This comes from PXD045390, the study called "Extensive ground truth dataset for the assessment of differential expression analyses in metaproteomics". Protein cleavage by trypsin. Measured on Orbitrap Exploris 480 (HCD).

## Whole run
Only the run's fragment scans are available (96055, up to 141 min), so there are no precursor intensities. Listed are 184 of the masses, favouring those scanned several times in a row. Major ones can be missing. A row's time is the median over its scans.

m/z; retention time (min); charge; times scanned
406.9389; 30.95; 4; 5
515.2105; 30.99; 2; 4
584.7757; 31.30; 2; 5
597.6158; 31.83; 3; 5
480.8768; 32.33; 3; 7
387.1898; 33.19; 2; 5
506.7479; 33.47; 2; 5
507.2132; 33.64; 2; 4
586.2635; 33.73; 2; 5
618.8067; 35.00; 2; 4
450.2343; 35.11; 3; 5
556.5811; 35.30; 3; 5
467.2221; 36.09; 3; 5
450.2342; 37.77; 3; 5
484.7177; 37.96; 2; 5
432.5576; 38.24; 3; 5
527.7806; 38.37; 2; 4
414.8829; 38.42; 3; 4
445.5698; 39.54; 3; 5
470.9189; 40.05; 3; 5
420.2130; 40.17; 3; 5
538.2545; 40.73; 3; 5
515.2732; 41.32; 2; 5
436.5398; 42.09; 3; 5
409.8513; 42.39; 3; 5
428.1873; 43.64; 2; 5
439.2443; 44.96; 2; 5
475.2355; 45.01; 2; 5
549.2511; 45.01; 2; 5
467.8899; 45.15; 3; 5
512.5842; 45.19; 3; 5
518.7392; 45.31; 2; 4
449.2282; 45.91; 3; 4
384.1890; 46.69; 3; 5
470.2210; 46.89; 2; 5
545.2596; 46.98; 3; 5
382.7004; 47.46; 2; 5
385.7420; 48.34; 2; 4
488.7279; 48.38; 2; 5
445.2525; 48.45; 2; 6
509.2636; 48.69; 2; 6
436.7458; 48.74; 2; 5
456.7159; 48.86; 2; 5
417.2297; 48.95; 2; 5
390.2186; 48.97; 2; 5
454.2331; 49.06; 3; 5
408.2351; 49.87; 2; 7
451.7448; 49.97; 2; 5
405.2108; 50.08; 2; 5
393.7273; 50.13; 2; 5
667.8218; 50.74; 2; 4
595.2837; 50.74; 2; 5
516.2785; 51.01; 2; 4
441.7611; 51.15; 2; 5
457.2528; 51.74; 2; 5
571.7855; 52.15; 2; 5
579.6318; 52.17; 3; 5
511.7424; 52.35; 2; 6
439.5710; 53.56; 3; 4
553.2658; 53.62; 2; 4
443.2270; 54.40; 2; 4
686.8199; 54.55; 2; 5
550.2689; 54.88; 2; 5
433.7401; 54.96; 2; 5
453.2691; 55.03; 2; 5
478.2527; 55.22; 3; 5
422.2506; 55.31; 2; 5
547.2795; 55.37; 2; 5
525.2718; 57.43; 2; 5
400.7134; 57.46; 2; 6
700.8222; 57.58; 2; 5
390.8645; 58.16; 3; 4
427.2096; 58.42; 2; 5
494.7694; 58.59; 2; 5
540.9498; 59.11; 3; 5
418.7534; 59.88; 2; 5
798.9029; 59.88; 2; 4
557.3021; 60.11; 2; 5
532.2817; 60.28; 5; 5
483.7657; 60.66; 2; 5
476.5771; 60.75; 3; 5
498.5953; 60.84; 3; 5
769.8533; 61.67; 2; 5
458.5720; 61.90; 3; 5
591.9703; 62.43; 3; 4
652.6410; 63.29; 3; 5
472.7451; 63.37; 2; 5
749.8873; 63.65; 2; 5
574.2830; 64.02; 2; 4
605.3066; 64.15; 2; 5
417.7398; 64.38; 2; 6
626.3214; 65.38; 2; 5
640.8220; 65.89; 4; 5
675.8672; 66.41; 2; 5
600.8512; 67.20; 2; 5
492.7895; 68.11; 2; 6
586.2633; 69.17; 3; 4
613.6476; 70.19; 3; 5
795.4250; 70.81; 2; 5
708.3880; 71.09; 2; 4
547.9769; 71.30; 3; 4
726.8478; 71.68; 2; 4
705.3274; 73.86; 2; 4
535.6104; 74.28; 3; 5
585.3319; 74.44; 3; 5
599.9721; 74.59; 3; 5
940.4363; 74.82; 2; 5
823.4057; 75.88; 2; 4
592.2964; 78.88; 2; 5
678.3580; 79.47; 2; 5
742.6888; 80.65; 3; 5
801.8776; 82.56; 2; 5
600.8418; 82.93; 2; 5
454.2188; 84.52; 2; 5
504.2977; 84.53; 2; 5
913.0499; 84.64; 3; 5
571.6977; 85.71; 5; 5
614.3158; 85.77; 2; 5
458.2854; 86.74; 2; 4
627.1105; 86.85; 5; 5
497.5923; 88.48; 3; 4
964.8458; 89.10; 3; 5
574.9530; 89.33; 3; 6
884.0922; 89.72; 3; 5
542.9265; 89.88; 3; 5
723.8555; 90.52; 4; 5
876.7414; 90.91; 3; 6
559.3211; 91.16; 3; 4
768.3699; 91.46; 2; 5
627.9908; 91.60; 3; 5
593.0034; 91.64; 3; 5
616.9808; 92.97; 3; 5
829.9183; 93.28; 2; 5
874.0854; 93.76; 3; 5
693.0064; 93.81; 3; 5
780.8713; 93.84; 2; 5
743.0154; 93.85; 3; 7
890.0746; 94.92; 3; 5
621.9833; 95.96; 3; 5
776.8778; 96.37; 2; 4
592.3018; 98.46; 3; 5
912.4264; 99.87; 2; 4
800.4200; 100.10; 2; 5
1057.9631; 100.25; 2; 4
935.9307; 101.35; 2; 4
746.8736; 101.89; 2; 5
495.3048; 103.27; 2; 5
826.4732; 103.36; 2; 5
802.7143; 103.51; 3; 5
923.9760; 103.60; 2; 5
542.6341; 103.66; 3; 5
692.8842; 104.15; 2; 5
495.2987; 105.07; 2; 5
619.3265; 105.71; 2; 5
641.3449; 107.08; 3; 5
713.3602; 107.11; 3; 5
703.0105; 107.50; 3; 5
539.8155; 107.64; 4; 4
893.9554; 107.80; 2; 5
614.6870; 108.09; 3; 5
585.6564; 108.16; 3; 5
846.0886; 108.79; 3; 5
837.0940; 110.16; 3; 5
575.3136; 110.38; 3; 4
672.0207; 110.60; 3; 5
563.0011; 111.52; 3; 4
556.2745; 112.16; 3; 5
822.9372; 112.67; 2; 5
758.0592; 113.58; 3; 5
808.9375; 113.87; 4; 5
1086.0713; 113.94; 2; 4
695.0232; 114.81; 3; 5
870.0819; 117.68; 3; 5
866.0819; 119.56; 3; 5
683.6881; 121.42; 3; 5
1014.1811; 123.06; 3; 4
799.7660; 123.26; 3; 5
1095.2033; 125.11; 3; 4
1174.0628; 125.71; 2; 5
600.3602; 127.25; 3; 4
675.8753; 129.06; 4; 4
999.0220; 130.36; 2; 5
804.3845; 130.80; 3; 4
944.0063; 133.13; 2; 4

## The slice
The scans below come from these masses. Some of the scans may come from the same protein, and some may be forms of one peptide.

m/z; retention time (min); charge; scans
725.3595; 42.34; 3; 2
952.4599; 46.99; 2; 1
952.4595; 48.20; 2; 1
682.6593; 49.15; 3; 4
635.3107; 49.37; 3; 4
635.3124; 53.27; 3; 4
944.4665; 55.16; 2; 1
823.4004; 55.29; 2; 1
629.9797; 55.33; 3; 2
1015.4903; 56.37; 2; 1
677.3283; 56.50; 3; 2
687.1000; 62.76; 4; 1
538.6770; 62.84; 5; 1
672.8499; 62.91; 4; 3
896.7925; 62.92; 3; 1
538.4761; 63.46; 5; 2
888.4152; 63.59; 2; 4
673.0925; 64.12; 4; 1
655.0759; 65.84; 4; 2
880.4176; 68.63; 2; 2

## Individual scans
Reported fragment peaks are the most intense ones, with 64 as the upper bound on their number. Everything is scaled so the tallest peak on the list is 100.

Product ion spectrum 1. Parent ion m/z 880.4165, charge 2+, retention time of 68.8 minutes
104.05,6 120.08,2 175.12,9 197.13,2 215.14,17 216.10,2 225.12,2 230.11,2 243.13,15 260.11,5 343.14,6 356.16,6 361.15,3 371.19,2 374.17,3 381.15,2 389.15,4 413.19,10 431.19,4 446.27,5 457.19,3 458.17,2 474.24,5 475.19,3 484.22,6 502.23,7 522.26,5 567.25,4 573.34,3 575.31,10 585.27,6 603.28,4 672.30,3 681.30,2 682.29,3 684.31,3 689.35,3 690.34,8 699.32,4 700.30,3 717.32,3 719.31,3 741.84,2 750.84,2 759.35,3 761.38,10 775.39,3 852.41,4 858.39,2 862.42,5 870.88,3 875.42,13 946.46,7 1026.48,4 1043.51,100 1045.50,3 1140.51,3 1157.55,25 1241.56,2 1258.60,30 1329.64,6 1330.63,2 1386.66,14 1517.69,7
Matched peaks:
mz,ion
175.12,y1
446.27,y4
575.31,y5
690.34,y6
761.38,y7
875.42,y8
946.46,y9
1043.51,y10
522.26,y10(2+)
1157.55,y11
1258.60,y12
1329.64,y13
1386.66,y14
1517.69,y15
759.35,y15(2+)
243.13,b2
374.17,b3
431.19,b4
502.23,b5
603.28,b6
717.32,b7
858.39,y8-NH3
1026.48,y10-NH3
1241.56,y12-NH3
750.84,y15-NH3(2+)
225.12,b2-H2O
356.16,b3-H2O
413.19,b4-H2O
484.22,b5-H2O
585.27,b6-H2O
699.32,b7-H2O
700.30,b7-NH3
215.14,a2
474.24,a5
216.10,internal TN
230.11,internal GAT
260.11,internal MGA
361.15,internal MGAT
104.05,imm(M)
Potential peptides:
  EIMGATNPANADEGTIR | 0.99
Source protein: Nucleoside diphosphate kinase (ndk, Q1MIY5, Rhizobium johnstonii)

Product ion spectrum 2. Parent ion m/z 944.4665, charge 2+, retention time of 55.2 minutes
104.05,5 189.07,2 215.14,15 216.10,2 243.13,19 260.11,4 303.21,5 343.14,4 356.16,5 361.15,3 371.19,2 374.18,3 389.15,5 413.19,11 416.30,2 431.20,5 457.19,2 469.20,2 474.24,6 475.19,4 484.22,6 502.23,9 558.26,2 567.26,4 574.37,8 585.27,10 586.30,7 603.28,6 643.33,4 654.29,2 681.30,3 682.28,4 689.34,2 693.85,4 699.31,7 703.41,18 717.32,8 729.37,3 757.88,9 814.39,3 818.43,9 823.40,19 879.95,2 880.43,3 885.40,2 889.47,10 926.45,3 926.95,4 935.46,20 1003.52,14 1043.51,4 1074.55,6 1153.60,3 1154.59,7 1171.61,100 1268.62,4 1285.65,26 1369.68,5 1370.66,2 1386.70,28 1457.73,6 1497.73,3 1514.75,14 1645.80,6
Against scan 1, the neutral mass is about 128.10 Da heavier. Recurring here: scan 1's b2, b3, b4, b5, b6 and b7. Moved by the same mass: that scan's y1 to 303.21 (y2 here), y4 to 574.37 (y5 here), y5 to 703.41 (y6 here), y6 to 818.43 (y7 here), y7 to 889.47 (y8 here).
Matched peaks:
mz,ion
303.21,y2
416.30,y3
574.37,y5
703.41,y6
818.43,y7
889.47,y8
1003.52,y9
1074.55,y10
1171.61,y11
586.30,y11(2+)
1285.65,y12
643.33,y12(2+)
1386.70,y13
693.85,y13(2+)
1457.73,y14
729.37,y14(2+)
1514.75,y15
757.88,y15(2+)
1645.80,y16
823.40,y16(2+)
879.95,y17(2+)
243.13,b2
374.18,b3
431.20,b4
502.23,b5
603.28,b6
717.32,b7
885.40,b9
1153.60,y11-H2O
1154.59,y11-NH3
1268.62,y12-NH3
1369.68,y13-NH3
1497.73,y15-NH3
356.16,b3-H2O
413.19,b4-H2O
484.22,b5-H2O
585.27,b6-H2O
699.31,b7-H2O
215.14,a2
474.24,a5
935.46,parent-H2O(2+)
189.07,internal MG
216.10,internal TN
260.11,internal MGA
361.15,internal MGAT
469.20,internal PANAD
104.05,imm(M)
Potential peptides:
  EIMGATNPANADEGTIRK | 0.99
Source protein: Nucleoside diphosphate kinase (ndk, Q1MIY5, Rhizobium johnstonii)

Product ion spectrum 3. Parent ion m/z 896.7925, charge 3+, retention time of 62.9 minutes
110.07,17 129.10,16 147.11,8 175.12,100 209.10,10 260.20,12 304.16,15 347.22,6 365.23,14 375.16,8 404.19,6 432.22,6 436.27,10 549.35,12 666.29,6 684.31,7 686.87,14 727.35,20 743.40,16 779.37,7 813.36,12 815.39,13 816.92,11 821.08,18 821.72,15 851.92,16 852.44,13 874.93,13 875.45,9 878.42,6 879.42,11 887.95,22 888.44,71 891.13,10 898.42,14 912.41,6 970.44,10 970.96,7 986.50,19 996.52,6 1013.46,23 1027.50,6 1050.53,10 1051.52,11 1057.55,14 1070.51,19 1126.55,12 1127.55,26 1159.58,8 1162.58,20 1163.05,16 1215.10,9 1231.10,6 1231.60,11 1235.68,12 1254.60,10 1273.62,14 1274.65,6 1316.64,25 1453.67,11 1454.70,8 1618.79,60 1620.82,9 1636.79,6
Matched peaks:
mz,ion
147.11,y1
260.20,y2
986.50,y9
1057.55,y10
1316.64,y13
1453.67,y14
727.35,y14(2+)
970.44,y19(2+)
1070.51,y21(2+)
1162.58,y23(2+)
1231.10,y24(2+)
365.23,b3
436.27,b4
549.35,b5
1235.68,b12
686.87,b13(2+)
851.92,b17(2+)
1215.10,b24(2+)
129.10,y1-H2O
743.40,y7-NH3
347.22,b3-H2O
891.13,parent-NH3(3+)
110.07,imm(H)
1231.60,y24(2+) isotope
Potential peptides:
  KVHALSIGENSVHGSDAPETAAQEIK | 0.90
Source protein: Nucleoside diphosphate kinase (ndk, Q1MIY5, Rhizobium johnstonii)

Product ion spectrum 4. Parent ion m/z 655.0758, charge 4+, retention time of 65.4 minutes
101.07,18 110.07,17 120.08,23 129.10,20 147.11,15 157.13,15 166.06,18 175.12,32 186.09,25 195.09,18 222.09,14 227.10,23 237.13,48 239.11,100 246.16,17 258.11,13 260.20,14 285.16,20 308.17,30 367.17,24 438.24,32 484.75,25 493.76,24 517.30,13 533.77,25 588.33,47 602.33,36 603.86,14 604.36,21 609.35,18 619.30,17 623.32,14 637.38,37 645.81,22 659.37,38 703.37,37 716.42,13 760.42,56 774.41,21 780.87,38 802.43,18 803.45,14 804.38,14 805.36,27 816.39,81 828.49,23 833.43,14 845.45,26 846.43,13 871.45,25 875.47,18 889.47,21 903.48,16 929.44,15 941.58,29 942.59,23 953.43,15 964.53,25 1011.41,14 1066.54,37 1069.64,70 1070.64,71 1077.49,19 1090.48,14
Matched peaks:
mz,ion
147.11,y1
260.20,y2
517.30,y4
588.33,y5
659.37,y6
760.42,y7
889.47,y8
493.76,y9(2+)
237.13,b2
308.17,b3
780.87,b15(2+)
816.39,b16(2+)
929.44,b18(2+)
129.10,y1-H2O
871.45,y8-H2O
484.75,y9-H2O(2+)
101.07,imm(Q)
110.07,imm(H)
Potential peptides:
  VHALSIGENSVH(cam)GSDAPETAAQEIK | 0.35
  anything else | 0.65
Source protein: Nucleoside diphosphate kinase (ndk, Q1MIY5, Rhizobium johnstonii), if the peptide is right

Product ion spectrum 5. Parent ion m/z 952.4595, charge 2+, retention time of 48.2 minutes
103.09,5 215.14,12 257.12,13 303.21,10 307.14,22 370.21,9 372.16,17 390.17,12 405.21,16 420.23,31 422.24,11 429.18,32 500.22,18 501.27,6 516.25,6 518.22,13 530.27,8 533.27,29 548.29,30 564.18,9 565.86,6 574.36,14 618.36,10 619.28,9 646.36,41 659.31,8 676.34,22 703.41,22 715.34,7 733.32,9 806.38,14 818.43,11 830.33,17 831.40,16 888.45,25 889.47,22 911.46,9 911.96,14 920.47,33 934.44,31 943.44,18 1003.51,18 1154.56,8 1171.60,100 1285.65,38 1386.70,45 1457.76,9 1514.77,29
Relative to scan 2, this peptide measures about 15.99 Da heavier. Recurring here: scan 2's y6, y7, y8, y9, y11, y12, y13 and y15. Shifted by that mass, divided by the ion's charge: scan 2's b3 to 390.17, b5 to 518.22, b6 to 619.28, b7 to 733.32, y16(2+) to 831.40.
Matched peaks:
mz,ion
303.21,y2
574.36,y5
703.41,y6
818.43,y7
889.47,y8
1003.51,y9
1171.60,y11
1285.65,y12
1386.70,y13
1457.76,y14
1514.77,y15
831.40,y16(2+)
390.17,b3
518.22,b5
619.28,b6
733.32,b7
1154.56,y11-NH3
372.16,b3-H2O
429.18,b4-H2O
500.22,b5-H2O
215.14,a2
943.44,parent-H2O(2+)
257.12,internal ANA
Potential peptides:
  EIM(ox)GATNPANADEGTIRK | 0.99
Source protein: Nucleoside diphosphate kinase (ndk, Q1MIY5, Rhizobium johnstonii)

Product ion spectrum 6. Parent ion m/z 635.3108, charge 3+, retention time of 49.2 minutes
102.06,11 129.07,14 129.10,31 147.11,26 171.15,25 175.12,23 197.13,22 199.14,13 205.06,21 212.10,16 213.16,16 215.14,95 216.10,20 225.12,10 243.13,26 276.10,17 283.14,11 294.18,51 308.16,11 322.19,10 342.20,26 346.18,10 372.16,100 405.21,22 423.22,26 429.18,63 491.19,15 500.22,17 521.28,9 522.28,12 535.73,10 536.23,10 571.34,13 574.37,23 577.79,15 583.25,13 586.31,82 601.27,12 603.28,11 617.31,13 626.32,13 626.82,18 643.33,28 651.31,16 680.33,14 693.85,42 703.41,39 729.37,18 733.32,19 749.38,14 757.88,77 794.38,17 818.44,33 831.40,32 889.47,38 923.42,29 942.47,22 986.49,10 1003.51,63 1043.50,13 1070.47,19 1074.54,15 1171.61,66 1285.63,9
The same neutral mass as scan 5, at another charge. Shared peaks include scan 5's b7, y6, y7, y8, y9, y11 and y16(2+).
Matched peaks:
mz,ion
147.11,y1
703.41,y6
818.44,y7
889.47,y8
1003.51,y9
1171.61,y11
586.31,y11(2+)
643.33,y12(2+)
693.85,y13(2+)
729.37,y14(2+)
757.88,y15(2+)
831.40,y16(2+)
243.13,b2
733.32,b7
129.10,y1-H2O
986.49,y9-NH3
577.79,y11-NH3(2+)
225.12,b2-H2O
372.16,b3-H2O
429.18,b4-H2O
500.22,b5-H2O
102.06,a1
215.14,a2
129.07,internal GA
205.06,internal M(ox)G
212.10,internal NP
216.10,internal TN
276.10,internal M(ox)GA
283.14,internal NPA
Potential peptides:
  EIM(ox)GATNPANADEGTIRK | 0.99
Source protein: Nucleoside diphosphate kinase (ndk, Q1MIY5, Rhizobium johnstonii)
Likely interfering peptide: VVM(ox)ENGTAEFR (2+), giving y1 175.12, b2 199.14, y2 322.19, b3 346.18, y6 680.33, y7 794.38, y8 923.42

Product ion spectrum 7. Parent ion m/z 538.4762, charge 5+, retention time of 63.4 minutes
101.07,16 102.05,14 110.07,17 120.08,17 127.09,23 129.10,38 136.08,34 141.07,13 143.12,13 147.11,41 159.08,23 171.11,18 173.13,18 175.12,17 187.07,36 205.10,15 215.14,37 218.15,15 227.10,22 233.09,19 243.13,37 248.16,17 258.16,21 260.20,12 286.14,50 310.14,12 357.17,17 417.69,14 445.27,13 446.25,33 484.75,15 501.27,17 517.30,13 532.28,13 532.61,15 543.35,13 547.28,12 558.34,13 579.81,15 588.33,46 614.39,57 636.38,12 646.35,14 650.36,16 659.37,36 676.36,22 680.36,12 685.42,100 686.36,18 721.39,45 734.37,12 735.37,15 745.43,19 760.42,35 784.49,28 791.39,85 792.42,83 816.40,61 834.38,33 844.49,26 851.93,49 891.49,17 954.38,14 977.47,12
The same neutral mass as scan 3, at another charge and at about the same time. The peaks in common include that scan's b17(2+), y1 and y2.
Matched peaks:
mz,ion
147.11,y1
260.20,y2
517.30,y4
588.33,y5
659.37,y6
760.42,y7
636.38,b6
816.40,b16(2+)
851.93,b17(2+)
129.10,y1-H2O
484.75,y9-H2O(2+)
101.07,imm(Q)
102.05,imm(E)
110.07,imm(H)
Potential peptides:
  KVHALSIGENSVHGSDAPETAAQEIK | 0.90
Source protein: Nucleoside diphosphate kinase (ndk, Q1MIY5, Rhizobium johnstonii)

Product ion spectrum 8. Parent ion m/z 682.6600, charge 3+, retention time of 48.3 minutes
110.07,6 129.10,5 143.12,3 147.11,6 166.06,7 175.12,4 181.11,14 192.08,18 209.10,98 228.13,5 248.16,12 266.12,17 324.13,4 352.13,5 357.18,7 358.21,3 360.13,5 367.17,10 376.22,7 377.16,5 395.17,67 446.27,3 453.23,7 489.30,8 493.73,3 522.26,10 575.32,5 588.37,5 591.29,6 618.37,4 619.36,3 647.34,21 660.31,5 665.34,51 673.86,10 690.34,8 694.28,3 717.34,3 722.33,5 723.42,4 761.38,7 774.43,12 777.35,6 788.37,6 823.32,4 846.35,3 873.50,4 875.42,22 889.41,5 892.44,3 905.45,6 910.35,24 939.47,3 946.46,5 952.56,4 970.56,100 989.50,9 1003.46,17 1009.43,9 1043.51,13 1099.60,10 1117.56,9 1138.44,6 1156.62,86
Compared with scan 1, the neutral mass is about 286.14 Da heavier. Recurring here: that scan's y4, y5, y6, y7, y8, y9, y10 and y10(2+). Moved by the same mass: that scan's b3 to 660.31 (b5 here), b4 to 717.34 (b6 here), b5 to 788.37 (b7 here), b6 to 889.41 (b8 here), b7 to 1003.46 (b9 here).
Matched peaks:
mz,ion
175.12,y1
446.27,y4
575.32,y5
690.34,y6
761.38,y7
875.42,y8
946.46,y9
1043.51,y10
522.26,y10(2+)
660.31,b5
717.34,b6
788.37,b7
889.41,b8
1003.46,b9
939.47,b9-CH4SO
493.73,b9-NH3(2+)
Potential peptides:
  NREIM(ox)GATNPANADEGTIR | 0.90
Source protein: Nucleoside diphosphate kinase (ndk, Q1MIY5, Rhizobium johnstonii)
Likely interfering peptide: AHGEPVGEVLQTK (2+), giving y1 147.11, b2 209.10, y2 248.16, b3 266.12, y3 376.22, b4 395.17, y4 489.30, y5 588.37, b6 591.29, y7 774.43, b8 777.35, y9 970.56, b10 989.50, y10 1099.60, b11 1117.56, y11 1156.62

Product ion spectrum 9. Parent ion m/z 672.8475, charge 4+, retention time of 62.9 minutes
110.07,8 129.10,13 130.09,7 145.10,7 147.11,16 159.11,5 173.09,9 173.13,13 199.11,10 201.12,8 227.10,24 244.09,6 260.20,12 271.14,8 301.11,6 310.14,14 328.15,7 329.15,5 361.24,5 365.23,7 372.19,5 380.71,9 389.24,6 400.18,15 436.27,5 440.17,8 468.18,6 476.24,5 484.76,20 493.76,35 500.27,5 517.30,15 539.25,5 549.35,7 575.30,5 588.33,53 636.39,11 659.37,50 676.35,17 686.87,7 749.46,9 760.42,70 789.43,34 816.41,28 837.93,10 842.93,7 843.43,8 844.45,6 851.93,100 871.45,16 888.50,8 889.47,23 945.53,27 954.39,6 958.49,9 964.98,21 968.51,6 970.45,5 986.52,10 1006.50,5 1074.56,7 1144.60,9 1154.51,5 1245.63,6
The same neutral mass as scan 3, in a different charge state and at about the same time. Recurring here: that scan's b4, b5, b13(2+), b17(2+), y1, y2, y9 and y19(2+).
Matched peaks:
mz,ion
147.11,y1
260.20,y2
389.24,y3
517.30,y4
588.33,y5
659.37,y6
760.42,y7
380.71,y7(2+)
889.47,y8
986.52,y9
493.76,y9(2+)
970.45,y19(2+)
365.23,b3
436.27,b4
549.35,b5
636.39,b6
749.46,b7
686.87,b13(2+)
816.41,b16(2+)
851.93,b17(2+)
964.98,b19(2+)
129.10,y1-H2O
130.09,y1-NH3
500.27,y4-NH3
871.45,y8-H2O
968.51,y9-H2O
484.76,y9-H2O(2+)
842.93,b17-H2O(2+)
1006.50,b20-H2O(2+)
145.10,internal TA-CO
173.09,internal TA
173.13,internal LS-CO
199.11,internal PE-CO
201.12,internal LS
227.10,internal PE
244.09,internal EN
301.11,internal GEN
310.14,internal PET-H2O
328.15,internal PET
329.15,internal AQE
372.19,internal TAAQ
110.07,imm(H)
843.43,b17-H2O(2+) isotope
Potential peptides:
  KVHALSIGENSVHGSDAPETAAQEIK | 0.99
Source protein: Nucleoside diphosphate kinase (ndk, Q1MIY5, Rhizobium johnstonii)
Likely interfering peptide: VGNEGVITVEEAK (2+), giving b3 271.14, b4 400.18, y4 476.24, y5 575.30, y6 676.35, y7 789.43, y8 888.50, y9 945.53, y12 1245.63

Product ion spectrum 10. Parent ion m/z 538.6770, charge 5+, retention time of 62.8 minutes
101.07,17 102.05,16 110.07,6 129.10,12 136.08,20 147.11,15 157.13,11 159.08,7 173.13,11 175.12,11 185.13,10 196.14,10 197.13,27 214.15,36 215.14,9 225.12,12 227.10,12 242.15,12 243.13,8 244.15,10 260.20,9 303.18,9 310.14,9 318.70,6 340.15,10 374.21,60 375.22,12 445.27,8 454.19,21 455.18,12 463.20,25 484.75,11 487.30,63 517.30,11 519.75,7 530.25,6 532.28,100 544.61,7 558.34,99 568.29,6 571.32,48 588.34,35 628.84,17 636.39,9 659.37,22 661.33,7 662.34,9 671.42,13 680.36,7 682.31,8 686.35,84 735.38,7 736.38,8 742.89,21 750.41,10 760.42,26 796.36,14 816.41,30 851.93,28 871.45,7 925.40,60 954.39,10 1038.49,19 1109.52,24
Matched peaks:
mz,ion
147.11,y1
260.20,y2
517.30,y4
588.34,y5
659.37,y6
760.42,y7
636.39,b6
318.70,b6(2+)
816.41,b16(2+)
544.61,b16(3+)
851.93,b17(2+)
568.29,b17(3+)
129.10,y1-H2O
871.45,y8-H2O
484.75,y9-H2O(2+)
101.07,imm(Q)
102.05,imm(E)
110.07,imm(H)
Potential peptides:
  KVHALSIGENSVHGSDAPETAAQEIK at M+1 | 0.90
Source protein: Nucleoside diphosphate kinase (ndk, Q1MIY5, Rhizobium johnstonii)
Likely interfering peptide: QLDDARNELAIAQR (3+), giving y1 175.12, b2 242.15, y2 303.18, y3 374.21, y4 487.30, y5 558.34, y6 671.42

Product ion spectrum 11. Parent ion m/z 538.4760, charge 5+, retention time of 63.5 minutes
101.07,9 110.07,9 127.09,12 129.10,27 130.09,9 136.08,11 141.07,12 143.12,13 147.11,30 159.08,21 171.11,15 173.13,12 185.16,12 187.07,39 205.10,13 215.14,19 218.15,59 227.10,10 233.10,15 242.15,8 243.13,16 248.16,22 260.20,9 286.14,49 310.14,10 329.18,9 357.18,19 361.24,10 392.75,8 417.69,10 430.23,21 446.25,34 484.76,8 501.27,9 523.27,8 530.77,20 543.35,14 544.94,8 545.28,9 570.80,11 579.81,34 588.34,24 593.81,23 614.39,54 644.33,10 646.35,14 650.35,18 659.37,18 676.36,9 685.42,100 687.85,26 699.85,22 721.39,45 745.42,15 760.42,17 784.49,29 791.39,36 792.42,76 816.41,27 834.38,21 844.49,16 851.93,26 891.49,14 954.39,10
The same precursor as scan 7 and at about the same time. The peaks in common include scan 7's b16(2+), b17(2+), y1, y2, y5, y6 and y7.
Matched peaks:
mz,ion
147.11,y1
260.20,y2
588.34,y5
659.37,y6
760.42,y7
816.41,b16(2+)
851.93,b17(2+)
129.10,y1-H2O
130.09,y1-NH3
484.76,y9-H2O(2+)
101.07,imm(Q)
110.07,imm(H)
Potential peptides:
  KVHALSIGENSVHGSDAPETAAQEIK | 0.90
Source protein: Nucleoside diphosphate kinase (ndk, Q1MIY5, Rhizobium johnstonii)

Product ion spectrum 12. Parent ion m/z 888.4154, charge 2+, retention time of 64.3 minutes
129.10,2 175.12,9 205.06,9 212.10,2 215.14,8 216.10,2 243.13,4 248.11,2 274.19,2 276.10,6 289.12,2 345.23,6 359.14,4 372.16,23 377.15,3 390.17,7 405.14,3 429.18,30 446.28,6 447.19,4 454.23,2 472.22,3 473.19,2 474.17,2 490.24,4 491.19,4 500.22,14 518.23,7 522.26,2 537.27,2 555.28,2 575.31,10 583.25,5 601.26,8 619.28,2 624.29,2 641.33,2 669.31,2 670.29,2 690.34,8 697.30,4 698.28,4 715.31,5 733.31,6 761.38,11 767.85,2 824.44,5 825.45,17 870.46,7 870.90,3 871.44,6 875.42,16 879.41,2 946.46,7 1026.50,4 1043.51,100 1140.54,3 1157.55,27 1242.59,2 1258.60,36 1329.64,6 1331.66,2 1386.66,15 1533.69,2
Compared with scan 1, this peptide measures about 16.00 Da heavier. Shared peaks include scan 1's y8, y9, y10, y10(2+), y11, y12, y13 and y14. Shifted by that mass: scan 1's b3 to 390.17, b4 to 447.19, b5 to 518.23, b6 to 619.28, b7 to 733.31.
Matched peaks:
mz,ion
175.12,y1
446.28,y4
575.31,y5
690.34,y6
761.38,y7
875.42,y8
946.46,y9
1043.51,y10
522.26,y10(2+)
1157.55,y11
1258.60,y12
1329.64,y13
1386.66,y14
1533.69,y15
243.13,b2
390.17,b3
447.19,b4
518.23,b5
619.28,b6
733.31,b7
1026.50,y10-NH3
1140.54,y11-NH3
372.16,b3-H2O
429.18,b4-H2O
454.23,b5-CH4SO
500.22,b5-H2O
555.28,b6-CH4SO
601.26,b6-H2O
715.31,b7-H2O
215.14,a2
490.24,a5
879.41,parent-H2O(2+)
205.06,internal M(ox)G
212.10,internal NP
216.10,internal TN
276.10,internal M(ox)GA
377.15,internal M(ox)GAT
Potential peptides:
  EIM(ox)GATNPANADEGTIR | 0.99
Source protein: Nucleoside diphosphate kinase (ndk, Q1MIY5, Rhizobium johnstonii)

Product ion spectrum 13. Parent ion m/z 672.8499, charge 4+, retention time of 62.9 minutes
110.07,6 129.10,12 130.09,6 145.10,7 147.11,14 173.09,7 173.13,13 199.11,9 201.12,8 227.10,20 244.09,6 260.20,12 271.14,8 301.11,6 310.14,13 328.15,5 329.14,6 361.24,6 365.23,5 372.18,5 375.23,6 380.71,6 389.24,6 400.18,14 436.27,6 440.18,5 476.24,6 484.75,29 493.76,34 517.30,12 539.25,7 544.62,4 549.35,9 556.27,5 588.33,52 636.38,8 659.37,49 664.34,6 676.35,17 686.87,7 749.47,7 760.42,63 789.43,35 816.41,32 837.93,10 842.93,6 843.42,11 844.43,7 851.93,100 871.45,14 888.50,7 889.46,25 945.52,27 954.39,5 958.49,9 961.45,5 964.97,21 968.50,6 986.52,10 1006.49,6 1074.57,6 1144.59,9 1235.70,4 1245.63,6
The same precursor as scan 9 and at about the same time. The peaks in common include scan 9's y4, y5, y6, y7, y7(2+), y8, y9 and y9(2+).
Matched peaks:
mz,ion
147.11,y1
260.20,y2
389.24,y3
517.30,y4
588.33,y5
659.37,y6
760.42,y7
380.71,y7(2+)
889.46,y8
986.52,y9
493.76,y9(2+)
365.23,b3
436.27,b4
549.35,b5
636.38,b6
749.47,b7
375.23,b7(2+)
686.87,b13(2+)
816.41,b16(2+)
851.93,b17(2+)
964.97,b19(2+)
129.10,y1-H2O
130.09,y1-NH3
871.45,y8-H2O
968.50,y9-H2O
484.75,y9-H2O(2+)
961.45,y19-H2O(2+)
842.93,b17-H2O(2+)
843.42,b17-NH3(2+)
1006.49,b20-H2O(2+)
145.10,internal TA-CO
173.09,internal TA
173.13,internal LS-CO
199.11,internal PE-CO
201.12,internal LS
227.10,internal PE
244.09,internal EN
301.11,internal GEN
310.14,internal PET-H2O
328.15,internal PET
329.14,internal AQE
372.18,internal TAAQ
110.07,imm(H)
Potential peptides:
  KVHALSIGENSVHGSDAPETAAQEIK | 0.90
Source protein: Nucleoside diphosphate kinase (ndk, Q1MIY5, Rhizobium johnstonii)
Likely interfering peptide: VGNEGVITVEEAK (2+), giving b3 271.14, b4 400.18, y4 476.24, b6 556.27, y6 676.35, y7 789.43, y8 888.50, y9 945.52, y10 1074.57, y12 1245.63

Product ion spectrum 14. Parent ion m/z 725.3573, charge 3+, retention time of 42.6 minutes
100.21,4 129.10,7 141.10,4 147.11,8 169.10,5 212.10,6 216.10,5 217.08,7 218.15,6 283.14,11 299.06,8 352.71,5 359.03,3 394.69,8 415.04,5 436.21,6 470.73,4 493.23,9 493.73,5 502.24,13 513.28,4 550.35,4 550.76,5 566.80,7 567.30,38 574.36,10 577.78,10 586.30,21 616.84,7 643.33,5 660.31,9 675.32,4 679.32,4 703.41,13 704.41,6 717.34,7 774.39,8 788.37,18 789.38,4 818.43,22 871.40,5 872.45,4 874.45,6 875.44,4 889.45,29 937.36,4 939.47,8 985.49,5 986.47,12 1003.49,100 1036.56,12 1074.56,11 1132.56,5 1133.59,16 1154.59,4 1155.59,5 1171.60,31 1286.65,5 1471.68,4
Compared with scan 8, this peptide measures about 128.09 Da heavier. Shared peaks include scan 8's b5, b6 and b7. Shifted by that mass: that scan's y4 to 574.36 (y5 here), y5 to 703.41 (y6 here), y6 to 818.43 (y7 here), y9 to 1074.56 (y10 here), y10 to 1171.60 (y11 here).
Matched peaks:
mz,ion
147.11,y1
574.36,y5
703.41,y6
818.43,y7
1074.56,y10
1171.60,y11
586.30,y11(2+)
643.33,y12(2+)
513.28,b4
660.31,b5
717.34,b6
788.37,b7
394.69,b7(2+)
502.24,b9(2+)
550.76,b10(2+)
1471.68,b14
129.10,y1-H2O
872.45,y8-NH3
1154.59,y11-NH3
871.40,b8-H2O
436.21,b8-H2O(2+)
493.23,b9-H2O(2+)
493.73,b9-NH3(2+)
283.14,internal NPA
Potential peptides:
  NREIM(ox)GATNPANADEGTIRK | 0.99
Source protein: Nucleoside diphosphate kinase (ndk, Q1MIY5, Rhizobium johnstonii)

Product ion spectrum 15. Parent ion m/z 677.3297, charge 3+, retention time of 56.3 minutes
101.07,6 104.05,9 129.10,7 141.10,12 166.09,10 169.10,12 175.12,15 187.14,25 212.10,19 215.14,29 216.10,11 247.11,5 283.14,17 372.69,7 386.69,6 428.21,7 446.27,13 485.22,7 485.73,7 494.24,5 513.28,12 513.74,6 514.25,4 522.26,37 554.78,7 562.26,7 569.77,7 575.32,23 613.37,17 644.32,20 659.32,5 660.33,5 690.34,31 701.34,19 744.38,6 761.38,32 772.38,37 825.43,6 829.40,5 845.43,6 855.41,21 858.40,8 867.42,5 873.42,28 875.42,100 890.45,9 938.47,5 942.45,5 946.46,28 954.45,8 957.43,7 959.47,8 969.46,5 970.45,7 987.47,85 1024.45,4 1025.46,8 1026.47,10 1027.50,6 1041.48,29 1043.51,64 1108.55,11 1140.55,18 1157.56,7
Relative to scan 8, this peptide measures about 15.99 Da lighter. Recurring here: scan 8's y4, y5, y6, y7, y8, y9, y10 and y10(2+). Moved by the same mass: scan 8's b5 to 644.32, b6 to 701.34, b7 to 772.38, b8 to 873.42, b9 to 987.47.
Matched peaks:
mz,ion
175.12,y1
446.27,y4
575.32,y5
690.34,y6
761.38,y7
875.42,y8
946.46,y9
1043.51,y10
522.26,y10(2+)
513.28,b4
644.32,b5
701.34,b6
772.38,b7
386.69,b7(2+)
873.42,b8
987.47,b9
494.24,b9(2+)
858.40,y8-NH3
1026.47,y10-NH3
513.74,y10-NH3(2+)
855.41,b8-H2O
428.21,b8-H2O(2+)
969.46,b9-H2O
970.45,b9-NH3
569.77,b11-NH3(2+)
744.38,a7
845.43,a8
959.47,a9
141.10,internal PA-CO
169.10,internal PA
187.14,internal TI-CO
212.10,internal NP
215.14,internal TI
216.10,internal TN
283.14,internal NPA
104.05,imm(M)
Potential peptides:
  NREIMGATNPANADEGTIR | 0.99
Source protein: Nucleoside diphosphate kinase (ndk, Q1MIY5, Rhizobium johnstonii)

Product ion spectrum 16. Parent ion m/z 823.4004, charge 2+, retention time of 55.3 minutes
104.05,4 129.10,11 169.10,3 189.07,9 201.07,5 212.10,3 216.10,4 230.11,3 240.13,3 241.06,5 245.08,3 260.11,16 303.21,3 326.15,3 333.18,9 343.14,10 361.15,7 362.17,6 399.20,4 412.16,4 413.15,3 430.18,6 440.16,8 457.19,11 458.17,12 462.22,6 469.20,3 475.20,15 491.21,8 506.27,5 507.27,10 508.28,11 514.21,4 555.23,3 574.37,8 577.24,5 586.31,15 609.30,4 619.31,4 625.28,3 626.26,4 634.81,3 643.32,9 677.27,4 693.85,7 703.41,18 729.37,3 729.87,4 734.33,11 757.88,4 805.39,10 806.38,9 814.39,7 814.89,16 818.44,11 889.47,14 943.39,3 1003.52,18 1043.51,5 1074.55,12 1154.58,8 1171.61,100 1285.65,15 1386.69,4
Relative to scan 2, the neutral mass is about 242.13 Da lighter. Shared peaks include scan 2's y11, y11(2+), y12, y12(2+), y13, y13(2+), y14(2+) and y15(2+). Moved by the same mass: that scan's b4 to 189.07 (b2 here), b5 to 260.11 (b3 here), b6 to 361.15 (b4 here), b7 to 475.20 (b5 here).
Matched peaks:
mz,ion
303.21,y2
574.37,y5
703.41,y6
818.44,y7
889.47,y8
1003.52,y9
1074.55,y10
1171.61,y11
586.31,y11(2+)
1285.65,y12
643.32,y12(2+)
1386.69,y13
693.85,y13(2+)
729.37,y14(2+)
757.88,y15(2+)
189.07,b2
260.11,b3
361.15,b4
475.20,b5
943.39,b10
129.10,y1-H2O
1154.58,y11-NH3
634.81,y12-NH3(2+)
343.14,b4-H2O
457.19,b5-H2O
458.17,b5-NH3
555.23,b6-NH3
625.28,b7-H2O
626.26,b7-NH3
814.39,parent-H2O(2+)
814.89,parent-NH3(2+)
169.10,internal PA
212.10,internal NP
216.10,internal TN
230.11,internal GAT
245.08,internal DE
469.20,internal PANAD
104.05,imm(M)
729.87,y14(2+) isotope
Potential peptides:
  MGATNPANADEGTIRK | 0.99
Source protein: Nucleoside diphosphate kinase (ndk, Q1MIY5, Rhizobium johnstonii)

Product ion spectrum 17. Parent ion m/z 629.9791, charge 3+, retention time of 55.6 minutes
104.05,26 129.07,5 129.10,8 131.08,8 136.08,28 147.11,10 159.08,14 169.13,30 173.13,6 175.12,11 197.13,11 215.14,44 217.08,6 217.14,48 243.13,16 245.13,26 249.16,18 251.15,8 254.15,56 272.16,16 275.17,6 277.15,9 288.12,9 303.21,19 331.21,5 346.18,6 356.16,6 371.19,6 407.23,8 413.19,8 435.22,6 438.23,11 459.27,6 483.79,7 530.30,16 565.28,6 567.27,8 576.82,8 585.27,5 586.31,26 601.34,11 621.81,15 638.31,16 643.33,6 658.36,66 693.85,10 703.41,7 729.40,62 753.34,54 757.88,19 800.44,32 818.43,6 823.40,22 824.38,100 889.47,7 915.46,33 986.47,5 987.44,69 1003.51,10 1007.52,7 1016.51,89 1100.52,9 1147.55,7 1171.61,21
Same neutral mass as scan 2, in a different charge state and at about the same time. Shared peaks include that scan's y8, y9, y11, y11(2+), y12(2+), y13(2+), y15(2+) and y16(2+).
Matched peaks:
mz,ion
147.11,y1
303.21,y2
703.41,y6
818.43,y7
889.47,y8
1003.51,y9
1171.61,y11
586.31,y11(2+)
643.33,y12(2+)
693.85,y13(2+)
757.88,y15(2+)
823.40,y16(2+)
243.13,b2
129.10,y1-H2O
356.16,b3-H2O
413.19,b4-H2O
585.27,b6-H2O
215.14,a2
346.18,a3
254.15,internal GTI-H2O
272.16,internal GTI
288.12,internal EGT
104.05,imm(M)
Potential peptides:
  EIMGATNPANADEGTIRK | 0.99
Source protein: Nucleoside diphosphate kinase (ndk, Q1MIY5, Rhizobium johnstonii)
Likely interfering peptide: LMTDAAGAAQGVR (2+), giving y1 175.12, b2 245.13, y3 331.21, y4 459.27, y5 530.30, y6 601.34, y7 658.36, y8 729.40, y9 800.44, y10 915.46, y11 1016.51, y12 1147.55

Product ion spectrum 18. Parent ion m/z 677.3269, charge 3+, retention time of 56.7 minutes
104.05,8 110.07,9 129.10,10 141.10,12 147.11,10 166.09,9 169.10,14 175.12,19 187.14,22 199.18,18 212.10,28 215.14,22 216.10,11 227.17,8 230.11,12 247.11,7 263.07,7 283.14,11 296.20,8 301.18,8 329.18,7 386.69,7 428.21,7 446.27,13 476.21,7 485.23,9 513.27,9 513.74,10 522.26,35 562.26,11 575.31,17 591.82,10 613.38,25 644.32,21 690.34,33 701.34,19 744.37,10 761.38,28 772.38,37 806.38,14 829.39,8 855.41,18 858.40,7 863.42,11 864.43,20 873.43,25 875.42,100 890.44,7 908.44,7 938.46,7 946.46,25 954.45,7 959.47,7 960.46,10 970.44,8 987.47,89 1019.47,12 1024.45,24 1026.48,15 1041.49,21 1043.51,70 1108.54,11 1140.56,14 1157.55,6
The same precursor as scan 15 and at about the same time. Recurring here: that scan's y4, y5, y6, y7, y8, y9, y10 and y10(2+).
Matched peaks:
mz,ion
175.12,y1
446.27,y4
575.31,y5
690.34,y6
761.38,y7
875.42,y8
946.46,y9
1043.51,y10
522.26,y10(2+)
1157.55,y11
644.32,b5
701.34,b6
772.38,b7
386.69,b7(2+)
873.43,b8
987.47,b9
858.40,y8-NH3
1026.48,y10-NH3
513.74,y10-NH3(2+)
855.41,b8-H2O
428.21,b8-H2O(2+)
970.44,b9-NH3
485.23,b9-H2O(2+)
959.47,a9
141.10,internal PA-CO
169.10,internal PA
187.14,internal TI-CO
212.10,internal NP
215.14,internal TI
216.10,internal TN
230.11,internal GAT
283.14,internal NPA
104.05,imm(M)
Potential peptides:
  NREIMGATNPANADEGTIR | 0.99
Source protein: Nucleoside diphosphate kinase (ndk, Q1MIY5, Rhizobium johnstonii)

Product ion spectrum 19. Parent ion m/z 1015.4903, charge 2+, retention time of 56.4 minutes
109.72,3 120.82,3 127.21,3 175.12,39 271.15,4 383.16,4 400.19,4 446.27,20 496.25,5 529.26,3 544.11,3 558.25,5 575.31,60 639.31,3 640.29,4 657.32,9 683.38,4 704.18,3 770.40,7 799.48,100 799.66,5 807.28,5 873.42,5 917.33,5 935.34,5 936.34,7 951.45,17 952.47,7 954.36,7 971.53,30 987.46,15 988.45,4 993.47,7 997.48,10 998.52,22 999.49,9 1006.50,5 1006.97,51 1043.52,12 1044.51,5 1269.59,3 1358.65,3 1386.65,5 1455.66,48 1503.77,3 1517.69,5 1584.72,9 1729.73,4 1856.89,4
Same neutral mass as scan 15, in a different charge state and at about the same time. Shared peaks include scan 15's b8, b9, y1, y4, y5 and y10.
Matched peaks:
mz,ion
175.12,y1
446.27,y4
575.31,y5
1043.52,y10
1386.65,y14
1517.69,y15
271.15,b2
400.19,b3
873.42,b8
987.46,b9
1269.59,b12
1455.66,b14
1584.72,b15
383.16,b3-NH3
496.25,b4-NH3
1006.50,parent-H2O(2+)
1006.97,parent-NH3(2+)
Potential peptides:
  NREIMGATNPANADEGTIR | 0.99
Source protein: Nucleoside diphosphate kinase (ndk, Q1MIY5, Rhizobium johnstonii)

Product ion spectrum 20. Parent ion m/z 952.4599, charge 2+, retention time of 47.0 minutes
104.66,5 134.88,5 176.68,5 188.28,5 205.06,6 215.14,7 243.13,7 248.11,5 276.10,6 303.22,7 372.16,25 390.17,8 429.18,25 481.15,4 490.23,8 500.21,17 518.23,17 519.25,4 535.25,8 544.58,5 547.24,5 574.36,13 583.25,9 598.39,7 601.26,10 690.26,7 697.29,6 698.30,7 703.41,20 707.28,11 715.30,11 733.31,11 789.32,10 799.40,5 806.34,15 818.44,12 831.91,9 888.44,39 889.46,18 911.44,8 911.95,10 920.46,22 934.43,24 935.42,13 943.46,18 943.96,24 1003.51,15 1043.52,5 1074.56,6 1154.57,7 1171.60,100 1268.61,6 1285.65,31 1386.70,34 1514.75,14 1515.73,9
Same precursor as scan 5. Recurring here: scan 5's y6, y7, y8, y9, y11, y12, y13 and y15.
Matched peaks:
mz,ion
303.22,y2
574.36,y5
703.41,y6
818.44,y7
889.46,y8
1003.51,y9
1074.56,y10
1171.60,y11
1285.65,y12
1386.70,y13
1514.75,y15
243.13,b2
390.17,b3
518.23,b5
733.31,b7
1154.57,y11-NH3
1268.61,y12-NH3
372.16,b3-H2O
429.18,b4-H2O
500.21,b5-H2O
601.26,b6-H2O
715.30,b7-H2O
215.14,a2
490.23,a5
920.46,parent-CH4SO(2+)
943.46,parent-H2O(2+)
943.96,parent-NH3(2+)
205.06,internal M(ox)G
276.10,internal M(ox)GA
Potential peptides:
  EIM(ox)GATNPANADEGTIRK | 0.99
Source protein: Nucleoside diphosphate kinase (ndk, Q1MIY5, Rhizobium johnstonii)

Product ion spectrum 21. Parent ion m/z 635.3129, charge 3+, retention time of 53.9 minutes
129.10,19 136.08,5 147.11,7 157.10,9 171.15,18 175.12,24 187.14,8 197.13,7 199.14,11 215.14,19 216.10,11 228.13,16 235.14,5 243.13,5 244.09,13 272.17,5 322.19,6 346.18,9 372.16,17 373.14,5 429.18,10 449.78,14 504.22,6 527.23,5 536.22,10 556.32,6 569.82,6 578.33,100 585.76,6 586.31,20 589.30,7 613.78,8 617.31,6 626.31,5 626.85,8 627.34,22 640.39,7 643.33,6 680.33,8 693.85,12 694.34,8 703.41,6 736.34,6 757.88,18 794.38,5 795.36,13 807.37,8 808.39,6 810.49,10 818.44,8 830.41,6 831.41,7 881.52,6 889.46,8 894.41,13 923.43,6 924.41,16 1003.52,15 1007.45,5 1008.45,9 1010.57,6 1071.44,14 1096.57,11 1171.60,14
The same precursor as scan 6, but 5 min later. Recurring here: scan 6's y8, y9, y11, y11(2+), y12(2+), y13(2+), y15(2+) and y16(2+).
Matched peaks:
mz,ion
147.11,y1
703.41,y6
818.44,y7
889.46,y8
1003.52,y9
1171.60,y11
586.31,y11(2+)
643.33,y12(2+)
693.85,y13(2+)
757.88,y15(2+)
831.41,y16(2+)
243.13,b2
129.10,y1-H2O
372.16,b3-H2O
429.18,b4-H2O
215.14,a2
373.14,internal ADEG
Potential peptides:
  EIM(ox)GATNPANADEGTIRK | 0.99
Source protein: Nucleoside diphosphate kinase (ndk, Q1MIY5, Rhizobium johnstonii)

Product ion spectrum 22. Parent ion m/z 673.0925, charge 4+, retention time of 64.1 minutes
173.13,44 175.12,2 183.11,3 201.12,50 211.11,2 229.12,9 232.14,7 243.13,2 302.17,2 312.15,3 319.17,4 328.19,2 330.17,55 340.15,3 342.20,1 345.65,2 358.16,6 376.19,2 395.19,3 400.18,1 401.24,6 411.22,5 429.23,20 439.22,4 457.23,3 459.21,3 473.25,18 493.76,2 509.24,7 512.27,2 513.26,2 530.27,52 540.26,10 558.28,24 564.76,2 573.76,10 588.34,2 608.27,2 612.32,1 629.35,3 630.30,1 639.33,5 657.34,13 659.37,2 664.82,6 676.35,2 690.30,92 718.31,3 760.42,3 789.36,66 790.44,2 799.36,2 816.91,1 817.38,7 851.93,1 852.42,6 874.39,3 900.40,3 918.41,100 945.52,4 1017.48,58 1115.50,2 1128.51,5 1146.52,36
Matched peaks: none made
Potential peptides: no confident match

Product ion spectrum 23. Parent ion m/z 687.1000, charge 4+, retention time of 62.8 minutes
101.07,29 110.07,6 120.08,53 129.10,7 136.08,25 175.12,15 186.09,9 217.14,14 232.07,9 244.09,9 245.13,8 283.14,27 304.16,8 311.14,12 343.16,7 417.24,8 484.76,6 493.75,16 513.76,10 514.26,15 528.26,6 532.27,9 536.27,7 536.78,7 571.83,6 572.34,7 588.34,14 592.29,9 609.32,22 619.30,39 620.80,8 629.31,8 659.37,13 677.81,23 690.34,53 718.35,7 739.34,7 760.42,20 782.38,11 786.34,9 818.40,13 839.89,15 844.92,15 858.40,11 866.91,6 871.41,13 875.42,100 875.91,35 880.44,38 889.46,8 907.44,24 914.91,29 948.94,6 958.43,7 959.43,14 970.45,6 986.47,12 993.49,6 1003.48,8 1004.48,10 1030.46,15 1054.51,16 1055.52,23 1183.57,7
Matched peaks:
mz,ion
588.34,y5
659.37,y6
760.42,y7
889.46,y8
970.45,y18(2+)
1055.52,y20(2+)
844.92,b16(2+)
880.44,b17(2+)
993.49,b19(2+)
129.10,y1-H2O
484.76,y9-H2O(2+)
101.07,imm(Q)
110.07,imm(H)
Potential peptides:
  KVHALSIGENSVH(cam)GSDAPETAAQEIK | 0.15
  KVH(cam)ALSIGENSVHGSDAPETAAQEIK | 0.15
  K(cam)VHALSIGENSVHGSDAPETAAQEIK | 0.05
  anything else | 0.65
Positional isomers that this scan does not fully resolve.
Source protein: Nucleoside diphosphate kinase (ndk, Q1MIY5, Rhizobium johnstonii), if the peptide is right

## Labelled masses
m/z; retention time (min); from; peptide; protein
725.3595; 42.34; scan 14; NREIM(ox)GATNPANADEGTIRK; ndk
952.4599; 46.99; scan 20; EIM(ox)GATNPANADEGTIRK; ndk
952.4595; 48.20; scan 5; EIM(ox)GATNPANADEGTIRK; ndk
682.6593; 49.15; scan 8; NREIM(ox)GATNPANADEGTIR; ndk
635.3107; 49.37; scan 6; EIM(ox)GATNPANADEGTIRK; ndk
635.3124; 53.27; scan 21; EIM(ox)GATNPANADEGTIRK; ndk
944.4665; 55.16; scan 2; EIMGATNPANADEGTIRK; ndk
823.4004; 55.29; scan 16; MGATNPANADEGTIRK; ndk
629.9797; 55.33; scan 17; EIMGATNPANADEGTIRK; ndk
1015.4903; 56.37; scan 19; NREIMGATNPANADEGTIR; ndk
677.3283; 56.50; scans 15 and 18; NREIMGATNPANADEGTIR; ndk
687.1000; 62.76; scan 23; KVHALSIGENSVH(cam)GSDAPETAAQEIK (only a guess); ndk, if the peptide is right
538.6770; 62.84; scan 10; KVHALSIGENSVHGSDAPETAAQEIK at M+1; ndk
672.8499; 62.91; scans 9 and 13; KVHALSIGENSVHGSDAPETAAQEIK; ndk
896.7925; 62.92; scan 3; KVHALSIGENSVHGSDAPETAAQEIK; ndk
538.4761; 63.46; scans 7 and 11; KVHALSIGENSVHGSDAPETAAQEIK; ndk
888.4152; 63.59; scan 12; EIM(ox)GATNPANADEGTIR; ndk
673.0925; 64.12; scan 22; no label; -
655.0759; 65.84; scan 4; VHALSIGENSVH(cam)GSDAPETAAQEIK (only a guess); ndk, if the peptide is right
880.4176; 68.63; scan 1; EIMGATNPANADEGTIR; ndk

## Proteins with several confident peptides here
- Scans 1, 2, 3, 5, 6, 7, 8, 9, 10, 11, 12, 13, 14, 15, 16, 17, 18, 19, 20 and 21: 6 peptides of Nucleoside diphosphate kinase (ndk, Q1MIY5, Rhizobium johnstonii). These scans cover residues 86-130 of its 140 residues. Scans 4 and 23 may belong here too.